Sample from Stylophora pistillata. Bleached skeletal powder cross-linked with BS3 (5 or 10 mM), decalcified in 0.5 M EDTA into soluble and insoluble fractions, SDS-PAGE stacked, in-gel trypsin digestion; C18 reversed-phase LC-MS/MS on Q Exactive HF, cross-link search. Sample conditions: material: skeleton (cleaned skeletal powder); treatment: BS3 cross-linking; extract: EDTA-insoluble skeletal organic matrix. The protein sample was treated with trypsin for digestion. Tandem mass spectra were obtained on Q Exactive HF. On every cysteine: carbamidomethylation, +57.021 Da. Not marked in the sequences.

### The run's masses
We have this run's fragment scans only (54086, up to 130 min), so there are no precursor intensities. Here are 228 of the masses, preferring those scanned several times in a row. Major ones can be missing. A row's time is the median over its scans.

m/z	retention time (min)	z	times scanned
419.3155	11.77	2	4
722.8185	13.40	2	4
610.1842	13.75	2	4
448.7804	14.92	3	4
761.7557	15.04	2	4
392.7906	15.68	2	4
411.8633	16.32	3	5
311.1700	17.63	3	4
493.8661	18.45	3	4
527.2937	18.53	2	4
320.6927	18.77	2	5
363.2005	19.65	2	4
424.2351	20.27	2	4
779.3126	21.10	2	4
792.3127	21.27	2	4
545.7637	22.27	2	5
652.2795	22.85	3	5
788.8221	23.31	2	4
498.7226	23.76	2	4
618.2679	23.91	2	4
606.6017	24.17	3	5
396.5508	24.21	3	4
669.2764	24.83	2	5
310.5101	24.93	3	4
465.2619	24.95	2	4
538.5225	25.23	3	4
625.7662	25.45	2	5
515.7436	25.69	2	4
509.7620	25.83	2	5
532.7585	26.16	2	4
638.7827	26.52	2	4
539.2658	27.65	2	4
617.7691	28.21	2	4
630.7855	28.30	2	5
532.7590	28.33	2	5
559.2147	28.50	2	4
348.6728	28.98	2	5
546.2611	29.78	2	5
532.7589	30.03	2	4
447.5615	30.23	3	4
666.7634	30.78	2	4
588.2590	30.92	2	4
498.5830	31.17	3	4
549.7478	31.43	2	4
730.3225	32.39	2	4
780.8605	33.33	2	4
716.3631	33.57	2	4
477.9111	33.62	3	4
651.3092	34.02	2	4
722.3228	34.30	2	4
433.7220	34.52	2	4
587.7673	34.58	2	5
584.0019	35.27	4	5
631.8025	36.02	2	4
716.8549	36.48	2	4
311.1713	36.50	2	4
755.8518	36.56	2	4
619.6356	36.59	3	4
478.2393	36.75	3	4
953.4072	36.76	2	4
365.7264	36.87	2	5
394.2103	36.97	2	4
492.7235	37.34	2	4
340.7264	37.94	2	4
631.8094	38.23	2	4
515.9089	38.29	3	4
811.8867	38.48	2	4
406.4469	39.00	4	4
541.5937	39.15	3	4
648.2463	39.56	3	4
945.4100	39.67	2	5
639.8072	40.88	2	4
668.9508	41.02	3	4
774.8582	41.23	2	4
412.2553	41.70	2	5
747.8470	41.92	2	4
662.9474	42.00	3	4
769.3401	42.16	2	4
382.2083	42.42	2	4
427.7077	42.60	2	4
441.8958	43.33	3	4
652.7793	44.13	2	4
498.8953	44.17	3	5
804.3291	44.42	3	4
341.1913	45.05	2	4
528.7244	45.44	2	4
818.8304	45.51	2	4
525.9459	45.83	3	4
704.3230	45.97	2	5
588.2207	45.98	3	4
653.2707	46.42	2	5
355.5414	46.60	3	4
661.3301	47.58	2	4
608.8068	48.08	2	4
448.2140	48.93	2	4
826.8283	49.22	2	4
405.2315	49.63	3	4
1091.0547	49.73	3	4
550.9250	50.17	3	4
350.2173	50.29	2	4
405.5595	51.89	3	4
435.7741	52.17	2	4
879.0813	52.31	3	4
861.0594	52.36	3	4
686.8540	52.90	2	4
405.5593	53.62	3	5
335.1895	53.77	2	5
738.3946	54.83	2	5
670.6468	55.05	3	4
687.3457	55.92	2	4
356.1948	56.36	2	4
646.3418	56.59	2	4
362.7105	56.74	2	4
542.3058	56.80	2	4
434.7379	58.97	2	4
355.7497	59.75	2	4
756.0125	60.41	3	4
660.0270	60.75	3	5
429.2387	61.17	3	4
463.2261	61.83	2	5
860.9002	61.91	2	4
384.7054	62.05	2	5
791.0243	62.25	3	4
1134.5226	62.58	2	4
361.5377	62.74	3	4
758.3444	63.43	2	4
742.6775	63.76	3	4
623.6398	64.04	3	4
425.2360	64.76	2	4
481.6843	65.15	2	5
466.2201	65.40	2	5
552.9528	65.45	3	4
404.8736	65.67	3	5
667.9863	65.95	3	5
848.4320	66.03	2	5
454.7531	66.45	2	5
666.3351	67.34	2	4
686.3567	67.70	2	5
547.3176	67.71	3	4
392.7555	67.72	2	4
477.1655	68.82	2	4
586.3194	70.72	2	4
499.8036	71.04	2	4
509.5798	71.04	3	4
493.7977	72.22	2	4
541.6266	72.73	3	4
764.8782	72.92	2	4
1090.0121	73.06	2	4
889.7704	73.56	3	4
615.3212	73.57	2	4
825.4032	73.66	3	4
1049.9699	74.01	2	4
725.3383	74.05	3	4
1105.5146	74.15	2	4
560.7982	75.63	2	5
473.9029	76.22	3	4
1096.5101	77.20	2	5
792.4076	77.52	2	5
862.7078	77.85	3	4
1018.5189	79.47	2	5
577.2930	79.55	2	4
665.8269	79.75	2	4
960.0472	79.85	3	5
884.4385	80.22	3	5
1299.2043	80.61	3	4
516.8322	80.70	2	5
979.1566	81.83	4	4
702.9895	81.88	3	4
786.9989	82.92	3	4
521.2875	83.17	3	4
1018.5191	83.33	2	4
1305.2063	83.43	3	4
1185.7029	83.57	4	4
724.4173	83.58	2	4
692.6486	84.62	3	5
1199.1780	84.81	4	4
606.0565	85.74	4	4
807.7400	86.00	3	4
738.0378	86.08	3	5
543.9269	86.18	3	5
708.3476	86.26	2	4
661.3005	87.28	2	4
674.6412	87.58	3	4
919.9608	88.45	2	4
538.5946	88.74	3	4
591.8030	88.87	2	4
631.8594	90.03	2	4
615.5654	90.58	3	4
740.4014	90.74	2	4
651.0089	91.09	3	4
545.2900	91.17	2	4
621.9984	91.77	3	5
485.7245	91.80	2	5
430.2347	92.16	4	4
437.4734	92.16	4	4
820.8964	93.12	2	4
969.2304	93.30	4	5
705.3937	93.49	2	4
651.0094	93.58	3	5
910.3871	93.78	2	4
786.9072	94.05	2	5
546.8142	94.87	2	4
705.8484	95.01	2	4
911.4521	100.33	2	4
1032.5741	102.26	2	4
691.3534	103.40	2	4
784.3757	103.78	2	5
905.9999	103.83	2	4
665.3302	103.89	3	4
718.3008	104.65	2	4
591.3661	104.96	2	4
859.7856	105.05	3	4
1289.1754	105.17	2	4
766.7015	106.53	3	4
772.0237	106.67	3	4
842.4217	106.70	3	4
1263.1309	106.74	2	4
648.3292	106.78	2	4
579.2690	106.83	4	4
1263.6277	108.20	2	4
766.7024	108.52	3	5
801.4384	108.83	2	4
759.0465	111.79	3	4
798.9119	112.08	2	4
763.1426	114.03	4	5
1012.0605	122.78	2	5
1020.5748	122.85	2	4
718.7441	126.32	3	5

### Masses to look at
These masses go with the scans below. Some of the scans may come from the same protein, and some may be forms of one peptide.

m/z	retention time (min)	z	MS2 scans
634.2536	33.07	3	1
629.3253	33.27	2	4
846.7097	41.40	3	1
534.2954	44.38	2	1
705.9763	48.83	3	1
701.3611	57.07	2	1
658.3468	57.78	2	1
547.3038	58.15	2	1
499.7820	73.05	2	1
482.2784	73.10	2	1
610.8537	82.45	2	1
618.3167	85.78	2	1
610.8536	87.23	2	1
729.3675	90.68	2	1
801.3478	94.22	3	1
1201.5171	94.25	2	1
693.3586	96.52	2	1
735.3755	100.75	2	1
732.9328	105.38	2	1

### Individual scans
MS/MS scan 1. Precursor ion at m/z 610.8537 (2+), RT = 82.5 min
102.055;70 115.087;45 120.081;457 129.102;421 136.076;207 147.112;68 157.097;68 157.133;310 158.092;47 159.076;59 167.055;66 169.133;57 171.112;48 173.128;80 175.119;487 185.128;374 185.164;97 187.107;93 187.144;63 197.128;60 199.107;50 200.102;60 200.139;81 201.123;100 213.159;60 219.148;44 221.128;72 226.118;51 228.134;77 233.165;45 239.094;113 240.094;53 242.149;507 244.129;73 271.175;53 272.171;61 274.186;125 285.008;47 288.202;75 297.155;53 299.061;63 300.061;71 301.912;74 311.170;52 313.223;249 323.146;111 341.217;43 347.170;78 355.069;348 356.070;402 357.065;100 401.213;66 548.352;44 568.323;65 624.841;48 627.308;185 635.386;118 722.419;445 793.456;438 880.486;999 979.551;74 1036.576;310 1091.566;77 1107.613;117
Best candidate: LAGVSASSFIIR
Estimated probability: 0.99
Assigned peaks:
mz,ion
120.08,imm. F
129.10,internal GV-CO
157.10,internal GV
157.13,a2
158.09,y1-NH3
159.08,internal SA
175.12,y1
185.13,b2
187.11,internal VS
226.12,internal GVS-H2O
228.13,internal AGV
242.15,b3
244.13,internal GVS
271.18,y2-NH3
288.20,y2
313.22,a4
341.22,b4
548.35,y4
635.39,y5
722.42,y6
793.46,y7
880.49,y8
979.55,y9
1036.58,y10
1107.61,y11

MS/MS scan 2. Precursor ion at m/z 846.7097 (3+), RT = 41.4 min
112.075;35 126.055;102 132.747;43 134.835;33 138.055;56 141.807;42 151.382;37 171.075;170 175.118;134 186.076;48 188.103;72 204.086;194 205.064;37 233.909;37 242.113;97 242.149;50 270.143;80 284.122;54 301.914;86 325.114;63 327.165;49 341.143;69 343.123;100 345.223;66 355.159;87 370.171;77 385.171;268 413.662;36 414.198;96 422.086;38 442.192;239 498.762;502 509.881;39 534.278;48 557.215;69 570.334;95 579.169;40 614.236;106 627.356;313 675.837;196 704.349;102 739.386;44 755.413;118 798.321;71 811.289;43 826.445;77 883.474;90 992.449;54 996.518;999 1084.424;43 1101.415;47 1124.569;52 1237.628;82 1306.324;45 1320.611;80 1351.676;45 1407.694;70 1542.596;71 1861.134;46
Best candidate: GDP[+15.9949]GVDGPSGEM[+15.9949]GP[+15.9949]P[+15.9949]GAP[+15.9949]GAQGPQGLR
Estimated probability: 0.70
Could also be: none of these, 0.30
Assigned peaks:
mz,ion
171.08,internal P[+15.9949]G
175.12,y1
205.06,internal M[+15.9949]G
242.11,internal GPS
270.14,internal P[+15.9949]GV
284.12,internal GP[+15.9949]P[+15.9949]
325.11,b4-H2O
341.14,internal GP[+15.9949]P[+15.9949]G
343.12,b4
345.22,y3
355.16,internal P[+15.9949]P[+15.9949]GA
370.17,internal P[+15.9949]GAQ
385.17,internal DP[+15.9949]GV
414.20,a5
442.19,b5
498.76,y10^2
534.28,y11^2
557.22,b6
570.33,y5
614.24,b7
627.36,y6
675.84,y14^2
704.35,y15^2
755.41,y7
798.32,b9
826.45,y8
883.47,y9
996.52,y10
1124.57,y12
1237.63,y13
1407.69,y15
1542.60,b17

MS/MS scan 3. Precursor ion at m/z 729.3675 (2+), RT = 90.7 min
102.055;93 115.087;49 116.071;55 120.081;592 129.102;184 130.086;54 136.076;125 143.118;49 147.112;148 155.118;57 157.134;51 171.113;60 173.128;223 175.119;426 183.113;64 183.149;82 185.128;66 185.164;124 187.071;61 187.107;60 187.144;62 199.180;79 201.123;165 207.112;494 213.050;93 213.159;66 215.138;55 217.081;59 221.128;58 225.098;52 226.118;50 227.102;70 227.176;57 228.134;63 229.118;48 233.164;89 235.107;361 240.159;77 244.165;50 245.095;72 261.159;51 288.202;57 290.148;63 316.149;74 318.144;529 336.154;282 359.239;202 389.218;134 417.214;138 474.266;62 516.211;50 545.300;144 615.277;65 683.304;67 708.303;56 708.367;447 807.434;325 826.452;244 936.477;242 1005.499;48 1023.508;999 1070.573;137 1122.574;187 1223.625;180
Best candidate: SFTVSEVYADALR
Estimated probability: 0.99
Assigned peaks:
mz,ion
102.06,imm. E
120.08,imm. F
136.08,imm. Y
157.13,internal AL-CO
173.13,internal TV-CO
175.12,y1
183.11,internal TV-H2O
185.13,internal AL
187.07,internal AD
187.11,internal VS
201.12,internal TV
207.11,a2
217.08,internal SE
229.12,internal EV
235.11,b2
288.20,y2
316.15,internal VSE
318.14,b3-H2O
336.15,b3
359.24,y3
417.21,b4-H2O
474.27,y4
545.30,y5
708.37,y6
807.43,y7
936.48,y8
1005.50,y9-H2O
1023.51,y9
1122.57,y10
1223.63,y11

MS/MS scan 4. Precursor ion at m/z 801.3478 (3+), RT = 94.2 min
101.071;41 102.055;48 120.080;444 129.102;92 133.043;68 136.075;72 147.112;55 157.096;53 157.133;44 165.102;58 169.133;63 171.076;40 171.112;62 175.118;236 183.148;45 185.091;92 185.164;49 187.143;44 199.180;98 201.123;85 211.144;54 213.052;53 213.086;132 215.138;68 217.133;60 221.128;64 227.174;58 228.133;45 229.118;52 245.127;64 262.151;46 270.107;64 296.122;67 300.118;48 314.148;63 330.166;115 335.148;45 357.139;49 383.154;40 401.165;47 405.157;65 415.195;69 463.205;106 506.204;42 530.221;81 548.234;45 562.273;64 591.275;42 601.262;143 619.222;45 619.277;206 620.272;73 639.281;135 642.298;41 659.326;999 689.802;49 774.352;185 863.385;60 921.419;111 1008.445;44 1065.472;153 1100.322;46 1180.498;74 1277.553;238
Best candidate: SPDTFAPFCTPDGSFDPVQCR selected as M+1
Estimated probability: 0.99
Assigned peaks:
mz,ion
101.07,imm. Q
120.08,imm. F
133.04,imm. C(cam)
157.10,a2
175.12,y1
185.09,b2
213.09,internal PD
217.13,internal PF-CO
228.13,internal VQ
245.13,internal PF
270.11,internal PDG
300.12,b3
330.17,y5^2
335.15,y2
357.14,internal PDGS
383.15,b4-H2O
401.17,b4
405.16,internal PFC
463.21,y3
506.20,internal PFCT
530.22,b5-H2O
548.23,b5
562.27,y4
601.26,b6-H2O
639.28,y11^2
642.30,y5-NH3
659.33,y5
689.80,y12^2
774.35,y6
863.39,b8
921.42,y7
1008.45,y8
1065.47,y9
1180.50,y10
1277.55,y11

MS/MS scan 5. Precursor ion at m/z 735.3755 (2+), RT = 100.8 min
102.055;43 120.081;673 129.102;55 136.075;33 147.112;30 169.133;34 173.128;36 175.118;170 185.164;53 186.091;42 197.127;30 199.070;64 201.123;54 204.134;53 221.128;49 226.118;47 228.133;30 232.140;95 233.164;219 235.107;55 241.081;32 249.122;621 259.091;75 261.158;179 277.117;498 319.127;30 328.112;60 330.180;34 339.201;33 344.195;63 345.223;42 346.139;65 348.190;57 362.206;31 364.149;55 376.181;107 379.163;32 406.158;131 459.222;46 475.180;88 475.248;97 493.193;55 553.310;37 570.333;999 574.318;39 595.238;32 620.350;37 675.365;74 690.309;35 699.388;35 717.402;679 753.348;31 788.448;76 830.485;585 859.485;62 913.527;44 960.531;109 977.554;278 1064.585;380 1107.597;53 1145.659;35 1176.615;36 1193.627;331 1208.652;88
Best candidate: FEESFLFPQLGR
Estimated probability: 0.99
Assigned peaks:
mz,ion
102.06,imm. E
120.08,imm. F
175.12,y1
226.12,internal PQ
232.14,y2
235.11,internal SF
241.08,internal EE-H2O
249.12,a2
259.09,internal EE
277.12,b2
330.18,internal SFL-H2O
339.20,internal PQL
345.22,y3
346.14,internal ESF-H2O
348.19,internal SFL
364.15,internal ESF
406.16,b3
475.18,b4-H2O
493.19,b4
553.31,y5-NH3
570.33,y5
717.40,y6
753.35,b6
830.49,y7
960.53,y8-NH3
977.55,y8
1064.59,y9
1193.63,y10
Probable second peptide in the scan: IFTFTALTVVGDGK (2+, m/z 734.91): y1 147.11, y2 204.13, b2 261.16, b3 362.21, y4 376.18, y5 475.25, y6 574.32, y7 675.37, y8 788.45, y9 859.49, y11 1107.60, y12 1208.65

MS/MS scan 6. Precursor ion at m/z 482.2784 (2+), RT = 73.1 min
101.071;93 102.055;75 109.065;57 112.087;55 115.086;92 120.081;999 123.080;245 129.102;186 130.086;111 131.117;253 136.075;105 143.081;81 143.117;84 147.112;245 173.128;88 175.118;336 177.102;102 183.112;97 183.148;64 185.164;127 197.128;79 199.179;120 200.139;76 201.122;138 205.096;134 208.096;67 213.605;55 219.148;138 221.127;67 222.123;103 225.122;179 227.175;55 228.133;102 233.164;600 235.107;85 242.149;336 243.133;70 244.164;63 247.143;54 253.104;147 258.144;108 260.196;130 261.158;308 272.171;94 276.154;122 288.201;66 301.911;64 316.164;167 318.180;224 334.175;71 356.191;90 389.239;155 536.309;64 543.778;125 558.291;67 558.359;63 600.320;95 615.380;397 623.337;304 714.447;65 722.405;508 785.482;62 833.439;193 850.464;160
Best candidate: IQVSFLEK
Estimated probability: 0.99
Assigned peaks:
mz,ion
101.07,imm. Q
102.06,imm. E
120.08,imm. F
129.10,y1-H2O
130.09,y1-NH3
147.11,y1
225.12,b2-NH3
242.15,b2
258.14,y2-H2O
276.15,y2
316.16,internal VSF-H2O
334.18,internal VSF
389.24,y3
536.31,y4
558.29,b5-NH3
623.34,y5
722.41,y6
833.44,y7-NH3
850.46,y7

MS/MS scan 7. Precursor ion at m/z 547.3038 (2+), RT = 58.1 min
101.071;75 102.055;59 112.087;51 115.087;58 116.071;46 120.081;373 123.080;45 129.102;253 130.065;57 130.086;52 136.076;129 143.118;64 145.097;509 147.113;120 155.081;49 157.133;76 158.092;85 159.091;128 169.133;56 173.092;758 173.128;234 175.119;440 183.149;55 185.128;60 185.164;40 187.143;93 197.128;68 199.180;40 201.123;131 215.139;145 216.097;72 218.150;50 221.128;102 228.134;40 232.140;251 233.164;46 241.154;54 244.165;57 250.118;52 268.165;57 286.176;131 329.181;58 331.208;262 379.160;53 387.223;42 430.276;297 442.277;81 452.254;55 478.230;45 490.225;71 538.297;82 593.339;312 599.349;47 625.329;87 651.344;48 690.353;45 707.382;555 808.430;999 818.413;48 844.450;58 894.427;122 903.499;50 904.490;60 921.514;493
Best candidate: TALTNYVVGR
Estimated probability: 0.99
Assigned peaks:
mz,ion
112.09,imm. R-NH3
136.08,imm. Y
145.10,a2
155.08,b2-H2O
157.13,internal AL-CO
158.09,y1-NH3
173.09,b2
175.12,y1
185.13,internal AL
187.14,internal LT-CO
197.13,internal LT-H2O
215.14,internal LT
216.10,internal TN
232.14,y2
268.17,b3-H2O
286.18,b3
329.18,internal LTN
331.21,y3
379.16,internal TNY
387.22,b4
430.28,y4
452.25,y8-H2O^2
478.23,internal TNYV
538.30,precursor-H2O^2
593.34,y5
690.35,y6-NH3
707.38,y6
808.43,y7
844.45,b8-H2O
903.50,y8-H2O
904.49,y8-NH3
921.51,y8

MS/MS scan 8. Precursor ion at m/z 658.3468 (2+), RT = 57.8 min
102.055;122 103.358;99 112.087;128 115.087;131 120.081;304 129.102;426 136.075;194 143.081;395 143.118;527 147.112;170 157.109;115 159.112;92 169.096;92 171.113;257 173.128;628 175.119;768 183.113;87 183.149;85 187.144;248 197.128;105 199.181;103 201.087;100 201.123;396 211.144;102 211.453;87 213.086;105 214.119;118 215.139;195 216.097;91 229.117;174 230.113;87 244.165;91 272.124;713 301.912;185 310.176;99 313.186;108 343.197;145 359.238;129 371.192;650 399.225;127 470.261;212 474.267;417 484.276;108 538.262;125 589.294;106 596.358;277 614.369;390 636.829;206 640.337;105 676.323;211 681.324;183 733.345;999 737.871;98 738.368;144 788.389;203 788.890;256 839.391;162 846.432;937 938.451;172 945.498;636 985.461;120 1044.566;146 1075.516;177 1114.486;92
Best candidate: AAEVVLGSN[+0.9840]DLAR
Estimated probability: 0.99
Assigned peaks:
mz,ion
102.06,imm. E
112.09,imm. R-NH3
115.09,a2
143.08,b2
143.12,internal LG-CO
157.11,y1-H2O
171.11,internal LG
175.12,y1
201.09,internal AE
201.12,internal EV-CO
229.12,internal EV
272.12,b3
343.20,a4
359.24,y3
371.19,b4
399.23,internal AEVV
470.26,b5
474.27,y4
589.29,y5
676.32,y6
733.35,y7
846.43,y8
945.50,y9
1044.57,y10

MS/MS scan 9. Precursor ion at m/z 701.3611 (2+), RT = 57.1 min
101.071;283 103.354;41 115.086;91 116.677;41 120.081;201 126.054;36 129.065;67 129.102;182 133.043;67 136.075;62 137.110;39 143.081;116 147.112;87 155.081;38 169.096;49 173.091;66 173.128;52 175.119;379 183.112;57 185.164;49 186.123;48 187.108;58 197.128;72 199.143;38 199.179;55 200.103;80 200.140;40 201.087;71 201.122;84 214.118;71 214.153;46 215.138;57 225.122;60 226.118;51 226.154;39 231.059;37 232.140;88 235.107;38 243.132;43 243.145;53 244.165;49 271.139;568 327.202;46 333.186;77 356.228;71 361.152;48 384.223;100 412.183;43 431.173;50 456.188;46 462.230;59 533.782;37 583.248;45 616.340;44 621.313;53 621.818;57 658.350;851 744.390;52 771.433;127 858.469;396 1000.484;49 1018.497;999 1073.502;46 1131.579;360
Best candidate: AAQICSLPVETGR
Estimated probability: 0.99
Assigned peaks:
mz,ion
101.07,imm. Q
115.09,a2
133.04,imm. C(cam)
143.08,b2
173.13,internal SL-CO
175.12,y1
183.11,internal SL-H2O
197.13,internal PV
200.10,internal AQ
201.12,internal SL
232.14,y2
243.15,a3
271.14,b3
333.19,y3
356.23,a4
361.15,internal ICS
384.22,b4
462.23,y4
621.31,y11-H2O^2
621.82,y11-H2O^2 isotope
658.35,y6
771.43,y7
858.47,y8
1000.48,y9-H2O
1018.50,y9
1131.58,y10

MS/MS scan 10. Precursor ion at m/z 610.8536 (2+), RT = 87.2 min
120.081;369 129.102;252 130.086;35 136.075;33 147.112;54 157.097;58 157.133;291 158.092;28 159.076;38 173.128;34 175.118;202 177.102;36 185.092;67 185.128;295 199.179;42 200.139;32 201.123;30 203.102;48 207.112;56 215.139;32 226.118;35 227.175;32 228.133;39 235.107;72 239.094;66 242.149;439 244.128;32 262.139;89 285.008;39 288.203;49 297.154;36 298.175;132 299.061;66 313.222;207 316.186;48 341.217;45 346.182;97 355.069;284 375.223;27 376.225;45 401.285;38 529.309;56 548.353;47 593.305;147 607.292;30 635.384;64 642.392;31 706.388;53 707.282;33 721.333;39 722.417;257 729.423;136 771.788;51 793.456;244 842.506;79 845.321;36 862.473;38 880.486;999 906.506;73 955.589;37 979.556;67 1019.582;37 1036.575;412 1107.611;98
The same precursor as scan 1, but 5 min later. Recurring here: that scan's y4, y5, y6, y7, y8, y9, y10 and y11.
Best candidate: LAGVSASSFIIR
Estimated probability: 0.99
Assigned peaks:
mz,ion
120.08,imm. F
129.10,internal GV-CO
157.10,internal GV
157.13,a2
158.09,y1-NH3
159.08,internal SA
175.12,y1
185.13,b2
199.18,internal II-CO
207.11,internal SF-CO
226.12,internal GVS-H2O
227.18,internal II
228.13,internal AGV
235.11,internal SF
242.15,b3
244.13,internal GVS
288.20,y2
313.22,a4
341.22,b4
401.29,y3
548.35,y4
635.38,y5
722.42,y6
793.46,y7
862.47,y8-H2O
880.49,y8
979.56,y9
1036.58,y10
1107.61,y11

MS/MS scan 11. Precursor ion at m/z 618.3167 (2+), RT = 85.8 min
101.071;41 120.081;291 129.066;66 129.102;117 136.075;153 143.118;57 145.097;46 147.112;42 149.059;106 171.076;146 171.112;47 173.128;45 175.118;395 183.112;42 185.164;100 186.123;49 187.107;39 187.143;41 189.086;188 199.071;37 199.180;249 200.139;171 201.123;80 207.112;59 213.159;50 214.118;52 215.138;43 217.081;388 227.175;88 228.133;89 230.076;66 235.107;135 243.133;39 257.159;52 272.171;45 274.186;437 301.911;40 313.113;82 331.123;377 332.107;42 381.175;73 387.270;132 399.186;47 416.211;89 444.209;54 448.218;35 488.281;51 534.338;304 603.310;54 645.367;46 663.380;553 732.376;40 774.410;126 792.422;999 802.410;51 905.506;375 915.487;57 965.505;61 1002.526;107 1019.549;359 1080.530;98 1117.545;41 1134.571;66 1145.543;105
Best candidate: TDNLEEFIVR
Estimated probability: 0.99
Assigned peaks:
mz,ion
120.08,imm. F
175.12,y1
185.16,internal IV-CO
189.09,a2
199.07,b2-H2O
200.14,internal NL-CO
213.16,internal IV
215.14,internal LE-CO
217.08,b2
228.13,internal NL
230.08,internal DN
243.13,internal LE
257.16,y2-NH3
274.19,y2
313.11,b3-H2O
331.12,b3
387.27,y3
416.21,a4
444.21,b4
534.34,y4
645.37,y5-H2O
663.38,y5
774.41,y6-H2O
792.42,y6
905.51,y7
1002.53,y8-NH3
1019.55,y8
1117.55,y9-NH3
1134.57,y9

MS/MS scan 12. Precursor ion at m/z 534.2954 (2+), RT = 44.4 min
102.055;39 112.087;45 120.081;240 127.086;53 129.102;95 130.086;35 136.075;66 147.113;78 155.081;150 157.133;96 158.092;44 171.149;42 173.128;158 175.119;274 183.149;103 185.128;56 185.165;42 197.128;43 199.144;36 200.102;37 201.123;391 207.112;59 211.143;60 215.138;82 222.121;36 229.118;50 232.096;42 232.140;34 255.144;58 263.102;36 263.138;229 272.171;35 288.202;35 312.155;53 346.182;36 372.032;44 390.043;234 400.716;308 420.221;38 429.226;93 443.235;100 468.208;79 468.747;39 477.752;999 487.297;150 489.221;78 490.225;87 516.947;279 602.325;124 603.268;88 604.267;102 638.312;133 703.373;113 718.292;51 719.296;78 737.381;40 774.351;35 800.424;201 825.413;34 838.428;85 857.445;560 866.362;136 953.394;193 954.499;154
Best candidate: IPGPTDQALR
Estimated probability: 0.99
Assigned peaks:
mz,ion
112.09,imm. R-NH3
127.09,internal PG-CO
155.08,internal PG
157.13,internal AL-CO
158.09,y1-NH3
175.12,y1
183.15,a2
185.13,internal AL
200.10,internal QA
211.14,b2
288.20,y2
400.72,y7^2
420.22,y8-H2O^2
429.23,y8^2
468.21,internal PGPTD
468.75,y9-H2O^2
477.75,y9^2
487.30,y4
602.33,y5
703.37,y6
800.42,y7
857.45,y8
954.50,y9

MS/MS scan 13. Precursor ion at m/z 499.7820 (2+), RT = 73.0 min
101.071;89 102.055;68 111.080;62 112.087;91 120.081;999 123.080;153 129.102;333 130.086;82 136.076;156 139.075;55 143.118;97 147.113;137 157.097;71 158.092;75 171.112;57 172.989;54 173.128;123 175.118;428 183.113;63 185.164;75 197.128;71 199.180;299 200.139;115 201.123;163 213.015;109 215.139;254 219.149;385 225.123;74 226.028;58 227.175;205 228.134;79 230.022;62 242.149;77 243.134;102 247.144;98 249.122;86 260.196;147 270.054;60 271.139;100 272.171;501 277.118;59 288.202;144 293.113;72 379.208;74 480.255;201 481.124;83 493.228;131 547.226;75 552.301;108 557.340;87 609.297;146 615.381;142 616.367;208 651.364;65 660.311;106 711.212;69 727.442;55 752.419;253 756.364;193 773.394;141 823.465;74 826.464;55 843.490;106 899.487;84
Best candidate: VFTVYEIK
Estimated probability: 0.99
Assigned peaks:
mz,ion
102.06,imm. E
120.08,imm. F
129.10,y1-H2O
130.09,y1-NH3
136.08,imm. Y
147.11,y1
219.15,a2
247.14,b2
260.20,y2
493.23,internal TVYE
552.30,y4
651.36,y5
752.42,y6
899.49,y7

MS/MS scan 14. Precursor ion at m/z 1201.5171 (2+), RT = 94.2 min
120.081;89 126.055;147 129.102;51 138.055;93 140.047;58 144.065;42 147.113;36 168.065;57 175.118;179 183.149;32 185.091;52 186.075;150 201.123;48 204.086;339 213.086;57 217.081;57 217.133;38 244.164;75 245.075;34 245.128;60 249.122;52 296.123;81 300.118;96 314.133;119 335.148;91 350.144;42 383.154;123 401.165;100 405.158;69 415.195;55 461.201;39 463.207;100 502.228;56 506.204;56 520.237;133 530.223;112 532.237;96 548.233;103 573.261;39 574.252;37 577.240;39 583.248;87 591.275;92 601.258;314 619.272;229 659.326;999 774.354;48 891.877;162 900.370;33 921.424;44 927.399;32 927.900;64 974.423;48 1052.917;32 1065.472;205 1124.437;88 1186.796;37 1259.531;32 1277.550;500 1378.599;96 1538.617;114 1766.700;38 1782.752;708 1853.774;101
Best candidate: SPDTFAPFCTPDGSFDPVQCR selected as M+1
Estimated probability: 0.99
Assigned peaks:
mz,ion
120.08,imm. F
175.12,y1
185.09,b2
213.09,internal PD
217.08,internal DT
217.13,internal PF-CO
245.13,internal PF
249.12,internal TF
296.12,internal PDT-H2O
300.12,b3
314.13,internal PDT
335.15,y2
383.15,b4-H2O
401.17,b4
405.16,internal PFC
461.20,internal PDTF
463.21,y3
506.20,internal PFCT
520.24,a5
530.22,b5-H2O
532.24,internal PDTFA
548.23,b5
591.28,a6
601.26,b6-H2O
619.27,b6
659.33,y5
774.35,y6
891.88,y15^2
921.42,y7
927.40,y16^2
927.90,y16^2 isotope
1065.47,y9
1277.55,y11
1378.60,y12
1538.62,y13
1782.75,y15
1853.77,y16

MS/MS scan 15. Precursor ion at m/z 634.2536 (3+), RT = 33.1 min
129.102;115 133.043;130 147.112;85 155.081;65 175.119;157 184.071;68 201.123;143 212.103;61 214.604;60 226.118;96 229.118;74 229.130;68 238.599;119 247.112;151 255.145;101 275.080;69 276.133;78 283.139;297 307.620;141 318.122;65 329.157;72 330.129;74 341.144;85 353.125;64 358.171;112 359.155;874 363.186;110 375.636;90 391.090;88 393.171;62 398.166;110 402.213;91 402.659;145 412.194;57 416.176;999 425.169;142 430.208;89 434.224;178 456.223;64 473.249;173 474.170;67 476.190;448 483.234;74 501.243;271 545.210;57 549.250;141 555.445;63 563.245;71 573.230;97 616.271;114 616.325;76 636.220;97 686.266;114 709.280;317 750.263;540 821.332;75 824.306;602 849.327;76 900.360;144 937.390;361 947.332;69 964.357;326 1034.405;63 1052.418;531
Best candidate: RGDM[+15.9949]CNVDIDCDASEK
Estimated probability: 0.99
Assigned peaks:
mz,ion
129.10,y1-H2O
133.04,imm. C(cam)
147.11,y1
201.12,internal DI-CO
229.12,internal DI
238.60,b4^2
275.08,internal CN
329.16,b3
363.19,y3
375.64,b6^2
391.09,internal DCD
412.19,b4-CH4SO
425.17,b7^2
434.22,y4
474.17,b8-NH3^2
476.19,b4
549.25,y5
636.22,b5
686.27,b6-CH4SO
709.28,y6
750.26,b6
821.33,a7
824.31,y7
849.33,b7
900.36,b8-CH4SO
937.39,y8
947.33,b8-NH3
964.36,b8
1034.41,y9-H2O
1052.42,y9

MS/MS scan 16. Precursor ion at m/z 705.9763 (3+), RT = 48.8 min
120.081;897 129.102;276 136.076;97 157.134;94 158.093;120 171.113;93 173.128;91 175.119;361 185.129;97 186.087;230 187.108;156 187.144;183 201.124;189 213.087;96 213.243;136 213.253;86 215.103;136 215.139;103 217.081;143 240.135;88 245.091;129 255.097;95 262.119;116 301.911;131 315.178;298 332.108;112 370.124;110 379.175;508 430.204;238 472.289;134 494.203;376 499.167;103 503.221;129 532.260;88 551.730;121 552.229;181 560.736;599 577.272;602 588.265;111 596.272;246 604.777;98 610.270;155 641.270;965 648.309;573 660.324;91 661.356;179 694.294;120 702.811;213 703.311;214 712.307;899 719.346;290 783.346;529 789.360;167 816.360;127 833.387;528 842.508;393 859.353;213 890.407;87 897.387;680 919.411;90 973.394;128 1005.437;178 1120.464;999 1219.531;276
Best candidate: FNNRQETN[+0.9840]DVNAAFDGM[+15.9949]R
Estimated probability: 0.99
Assigned peaks:
mz,ion
120.08,imm. F
158.09,y1-NH3
175.12,y1
186.09,internal NA
187.11,internal DV-CO
215.10,internal DV
217.08,internal TN[+0.9840]
245.09,b2-NH3
262.12,b2
315.18,y3-CH4SO
332.11,internal TN[+0.9840]D
379.18,y3
430.20,y4-CH4SO
494.20,y4
503.22,b8^2
532.26,b4
551.73,b9-H2O^2
560.74,b9^2
577.27,y5-CH4SO
610.27,b10^2
641.27,y5
648.31,y6-CH4SO
660.32,b5
694.29,y6-H2O
702.81,b12^2
703.31,b12^2 isotope
712.31,y6
719.35,y7-CH4SO
783.35,y7
789.36,b6
833.39,y8-CH4SO
890.41,b7
897.39,y8
1005.44,b8
1120.46,b9
1219.53,b10

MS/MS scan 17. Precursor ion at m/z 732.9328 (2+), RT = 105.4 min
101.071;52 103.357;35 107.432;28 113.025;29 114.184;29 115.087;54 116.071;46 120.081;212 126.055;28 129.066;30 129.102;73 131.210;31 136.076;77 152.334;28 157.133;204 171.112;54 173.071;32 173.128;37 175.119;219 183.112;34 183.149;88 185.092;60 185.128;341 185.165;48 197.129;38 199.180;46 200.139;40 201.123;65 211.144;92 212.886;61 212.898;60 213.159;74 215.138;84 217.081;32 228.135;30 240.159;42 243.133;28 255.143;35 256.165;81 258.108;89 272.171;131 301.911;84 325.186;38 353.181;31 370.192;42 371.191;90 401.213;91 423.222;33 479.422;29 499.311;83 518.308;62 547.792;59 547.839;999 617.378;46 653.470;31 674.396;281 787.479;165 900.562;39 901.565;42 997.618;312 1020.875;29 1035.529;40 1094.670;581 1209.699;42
Best candidate: LAADPPLLGVFVPR
Estimated probability: 0.99
Assigned peaks:
mz,ion
120.08,imm. F
157.13,a2
171.11,internal LG
175.12,y1
183.15,internal PL-CO
185.13,b2
197.13,internal VP
211.14,internal PL
255.14,y2-NH3
256.17,b3
258.11,internal AAD
272.17,y2
353.18,b4-H2O
371.19,b4
423.22,internal DPPL
499.31,y9^2
518.31,y4
547.84,y10^2
617.38,y5
674.40,y6
787.48,y7
900.56,y8
901.57,y8 isotope
997.62,y9
1094.67,y10
1209.70,y11

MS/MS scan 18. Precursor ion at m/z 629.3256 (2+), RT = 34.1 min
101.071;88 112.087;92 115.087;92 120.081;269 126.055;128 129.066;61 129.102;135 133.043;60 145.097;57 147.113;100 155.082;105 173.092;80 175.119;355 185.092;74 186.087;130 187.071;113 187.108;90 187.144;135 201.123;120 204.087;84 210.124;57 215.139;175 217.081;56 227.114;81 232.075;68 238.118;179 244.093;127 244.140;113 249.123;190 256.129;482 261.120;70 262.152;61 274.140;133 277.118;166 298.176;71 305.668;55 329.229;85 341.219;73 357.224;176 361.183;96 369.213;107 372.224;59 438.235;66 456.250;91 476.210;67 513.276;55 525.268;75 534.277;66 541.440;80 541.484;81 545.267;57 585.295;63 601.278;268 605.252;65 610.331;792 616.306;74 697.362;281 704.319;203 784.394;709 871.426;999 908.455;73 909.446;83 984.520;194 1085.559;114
Best candidate: ATTLSSSPGPPSR
Estimated probability: 0.99
Assigned peaks:
mz,ion
112.09,imm. R-NH3
145.10,a2
155.08,b2-H2O
173.09,b2
175.12,y1
185.09,internal SP
187.14,internal TL-CO
201.12,internal LS
215.14,internal TL
244.14,y2-H2O
256.13,b3-H2O
262.15,y2
274.14,b3
305.67,y6^2
369.21,b4-H2O
513.28,y5
534.28,y11-H2O^2
585.30,y12-NH3^2
610.33,y6
697.36,y7
784.39,y8
871.43,y9
984.52,y10
1085.56,y11

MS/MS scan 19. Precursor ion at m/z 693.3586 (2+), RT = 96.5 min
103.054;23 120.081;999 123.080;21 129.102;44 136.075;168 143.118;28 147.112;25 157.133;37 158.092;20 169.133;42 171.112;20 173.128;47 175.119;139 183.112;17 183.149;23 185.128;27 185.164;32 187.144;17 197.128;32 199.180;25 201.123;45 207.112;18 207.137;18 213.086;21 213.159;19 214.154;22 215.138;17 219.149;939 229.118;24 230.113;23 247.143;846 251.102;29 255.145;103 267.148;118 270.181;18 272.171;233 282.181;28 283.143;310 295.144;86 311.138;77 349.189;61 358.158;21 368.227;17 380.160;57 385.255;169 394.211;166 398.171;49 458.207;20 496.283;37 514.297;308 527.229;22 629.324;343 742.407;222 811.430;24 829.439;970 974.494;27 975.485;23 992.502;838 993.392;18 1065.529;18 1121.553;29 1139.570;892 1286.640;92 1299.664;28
Best candidate: VFFYSIDELPR
Estimated probability: 0.99
Assigned peaks:
mz,ion
120.08,imm. F
136.08,imm. Y
158.09,y1-NH3
173.13,internal SI-CO
175.12,y1
183.11,internal SI-H2O
201.12,internal SI
219.15,a2
229.12,internal ID
247.14,b2
251.10,internal YS
255.15,y2-NH3
267.15,internal FF-CO
272.17,y2
283.14,internal FY-CO
295.14,internal FF
311.14,internal FY
358.16,internal IDE
368.23,y3-NH3
380.16,internal FYS-H2O
385.26,y3
394.21,b3
398.17,internal FYS
458.21,internal FFY
496.28,y4-H2O
514.30,y4
629.32,y5
742.41,y6
811.43,y7-H2O
829.44,y7
974.49,y8-H2O
975.49,y8-NH3
992.50,y8
1121.55,y9-H2O
1139.57,y9
1286.64,y10

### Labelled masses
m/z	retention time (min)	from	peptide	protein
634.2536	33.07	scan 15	RGDM[+15.9949]CNVDIDCDASEK	bysl
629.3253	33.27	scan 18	ATTLSSSPGPPSR	SDK1
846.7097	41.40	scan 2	GDP[+15.9949]GVDGPSGEM[+15.9949]GP[+15.9949]P[+15.9949]GAP[+15.9949]GAQGPQGLR (uncertain)	COL24A1, if the peptide is right
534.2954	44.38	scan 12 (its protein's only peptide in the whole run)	IPGPTDQALR	Adamts12 (rests on one peptide)
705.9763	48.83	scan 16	FNNRQETN[+0.9840]DVNAAFDGM[+15.9949]R	Col6a4
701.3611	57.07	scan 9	AAQICSLPVETGR	bysl
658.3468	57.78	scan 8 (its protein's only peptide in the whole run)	AAEVVLGSN[+0.9840]DLAR	hs6st1a (rests on one peptide)
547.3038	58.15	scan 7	TALTNYVVGR	Col6a4
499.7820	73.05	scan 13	VFTVYEIK	SDK1
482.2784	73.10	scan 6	IQVSFLEK	SDK1
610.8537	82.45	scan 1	LAGVSASSFIIR	SDK1
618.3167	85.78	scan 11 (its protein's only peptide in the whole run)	TDNLEEFIVR	CSMD3 (rests on one peptide)
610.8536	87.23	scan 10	LAGVSASSFIIR	SDK1
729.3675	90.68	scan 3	SFTVSEVYADALR	SDK1
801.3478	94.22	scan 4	SPDTFAPFCTPDGSFDPVQCR selected as M+1	Col6a4
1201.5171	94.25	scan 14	SPDTFAPFCTPDGSFDPVQCR selected as M+1	Col6a4
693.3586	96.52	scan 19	VFFYSIDELPR	Col6a4
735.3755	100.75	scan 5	FEESFLFPQLGR	bysl
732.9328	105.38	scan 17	LAADPPLLGVFVPR	bysl

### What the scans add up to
- Scans 1, 3, 6, 10, 13 and 18: 5 peptides of Protein sidekick-1 (SDK1, A0A2B4RTV5). These scans cover residues 65-72, 685-696, 854-866, 1253-1265 and 1532-1539 of its 2838 residues.
- Scans 4, 7, 14, 16 and 19: 4 peptides of Collagen alpha-4(VI) chain (Col6a4, A0A2B4RH85). These scans cover residues 6658-6668, 6701-6710, 7121-7141 and 7605-7622 of its 7642 residues.
- Scans 5, 9, 15 and 17: 4 peptides of Bystin (bysl, A0A2B4RFQ4). These scans cover residues 1018-1033, 1116-1129, 1511-1522 and 2843-2855 of its 3484 residues.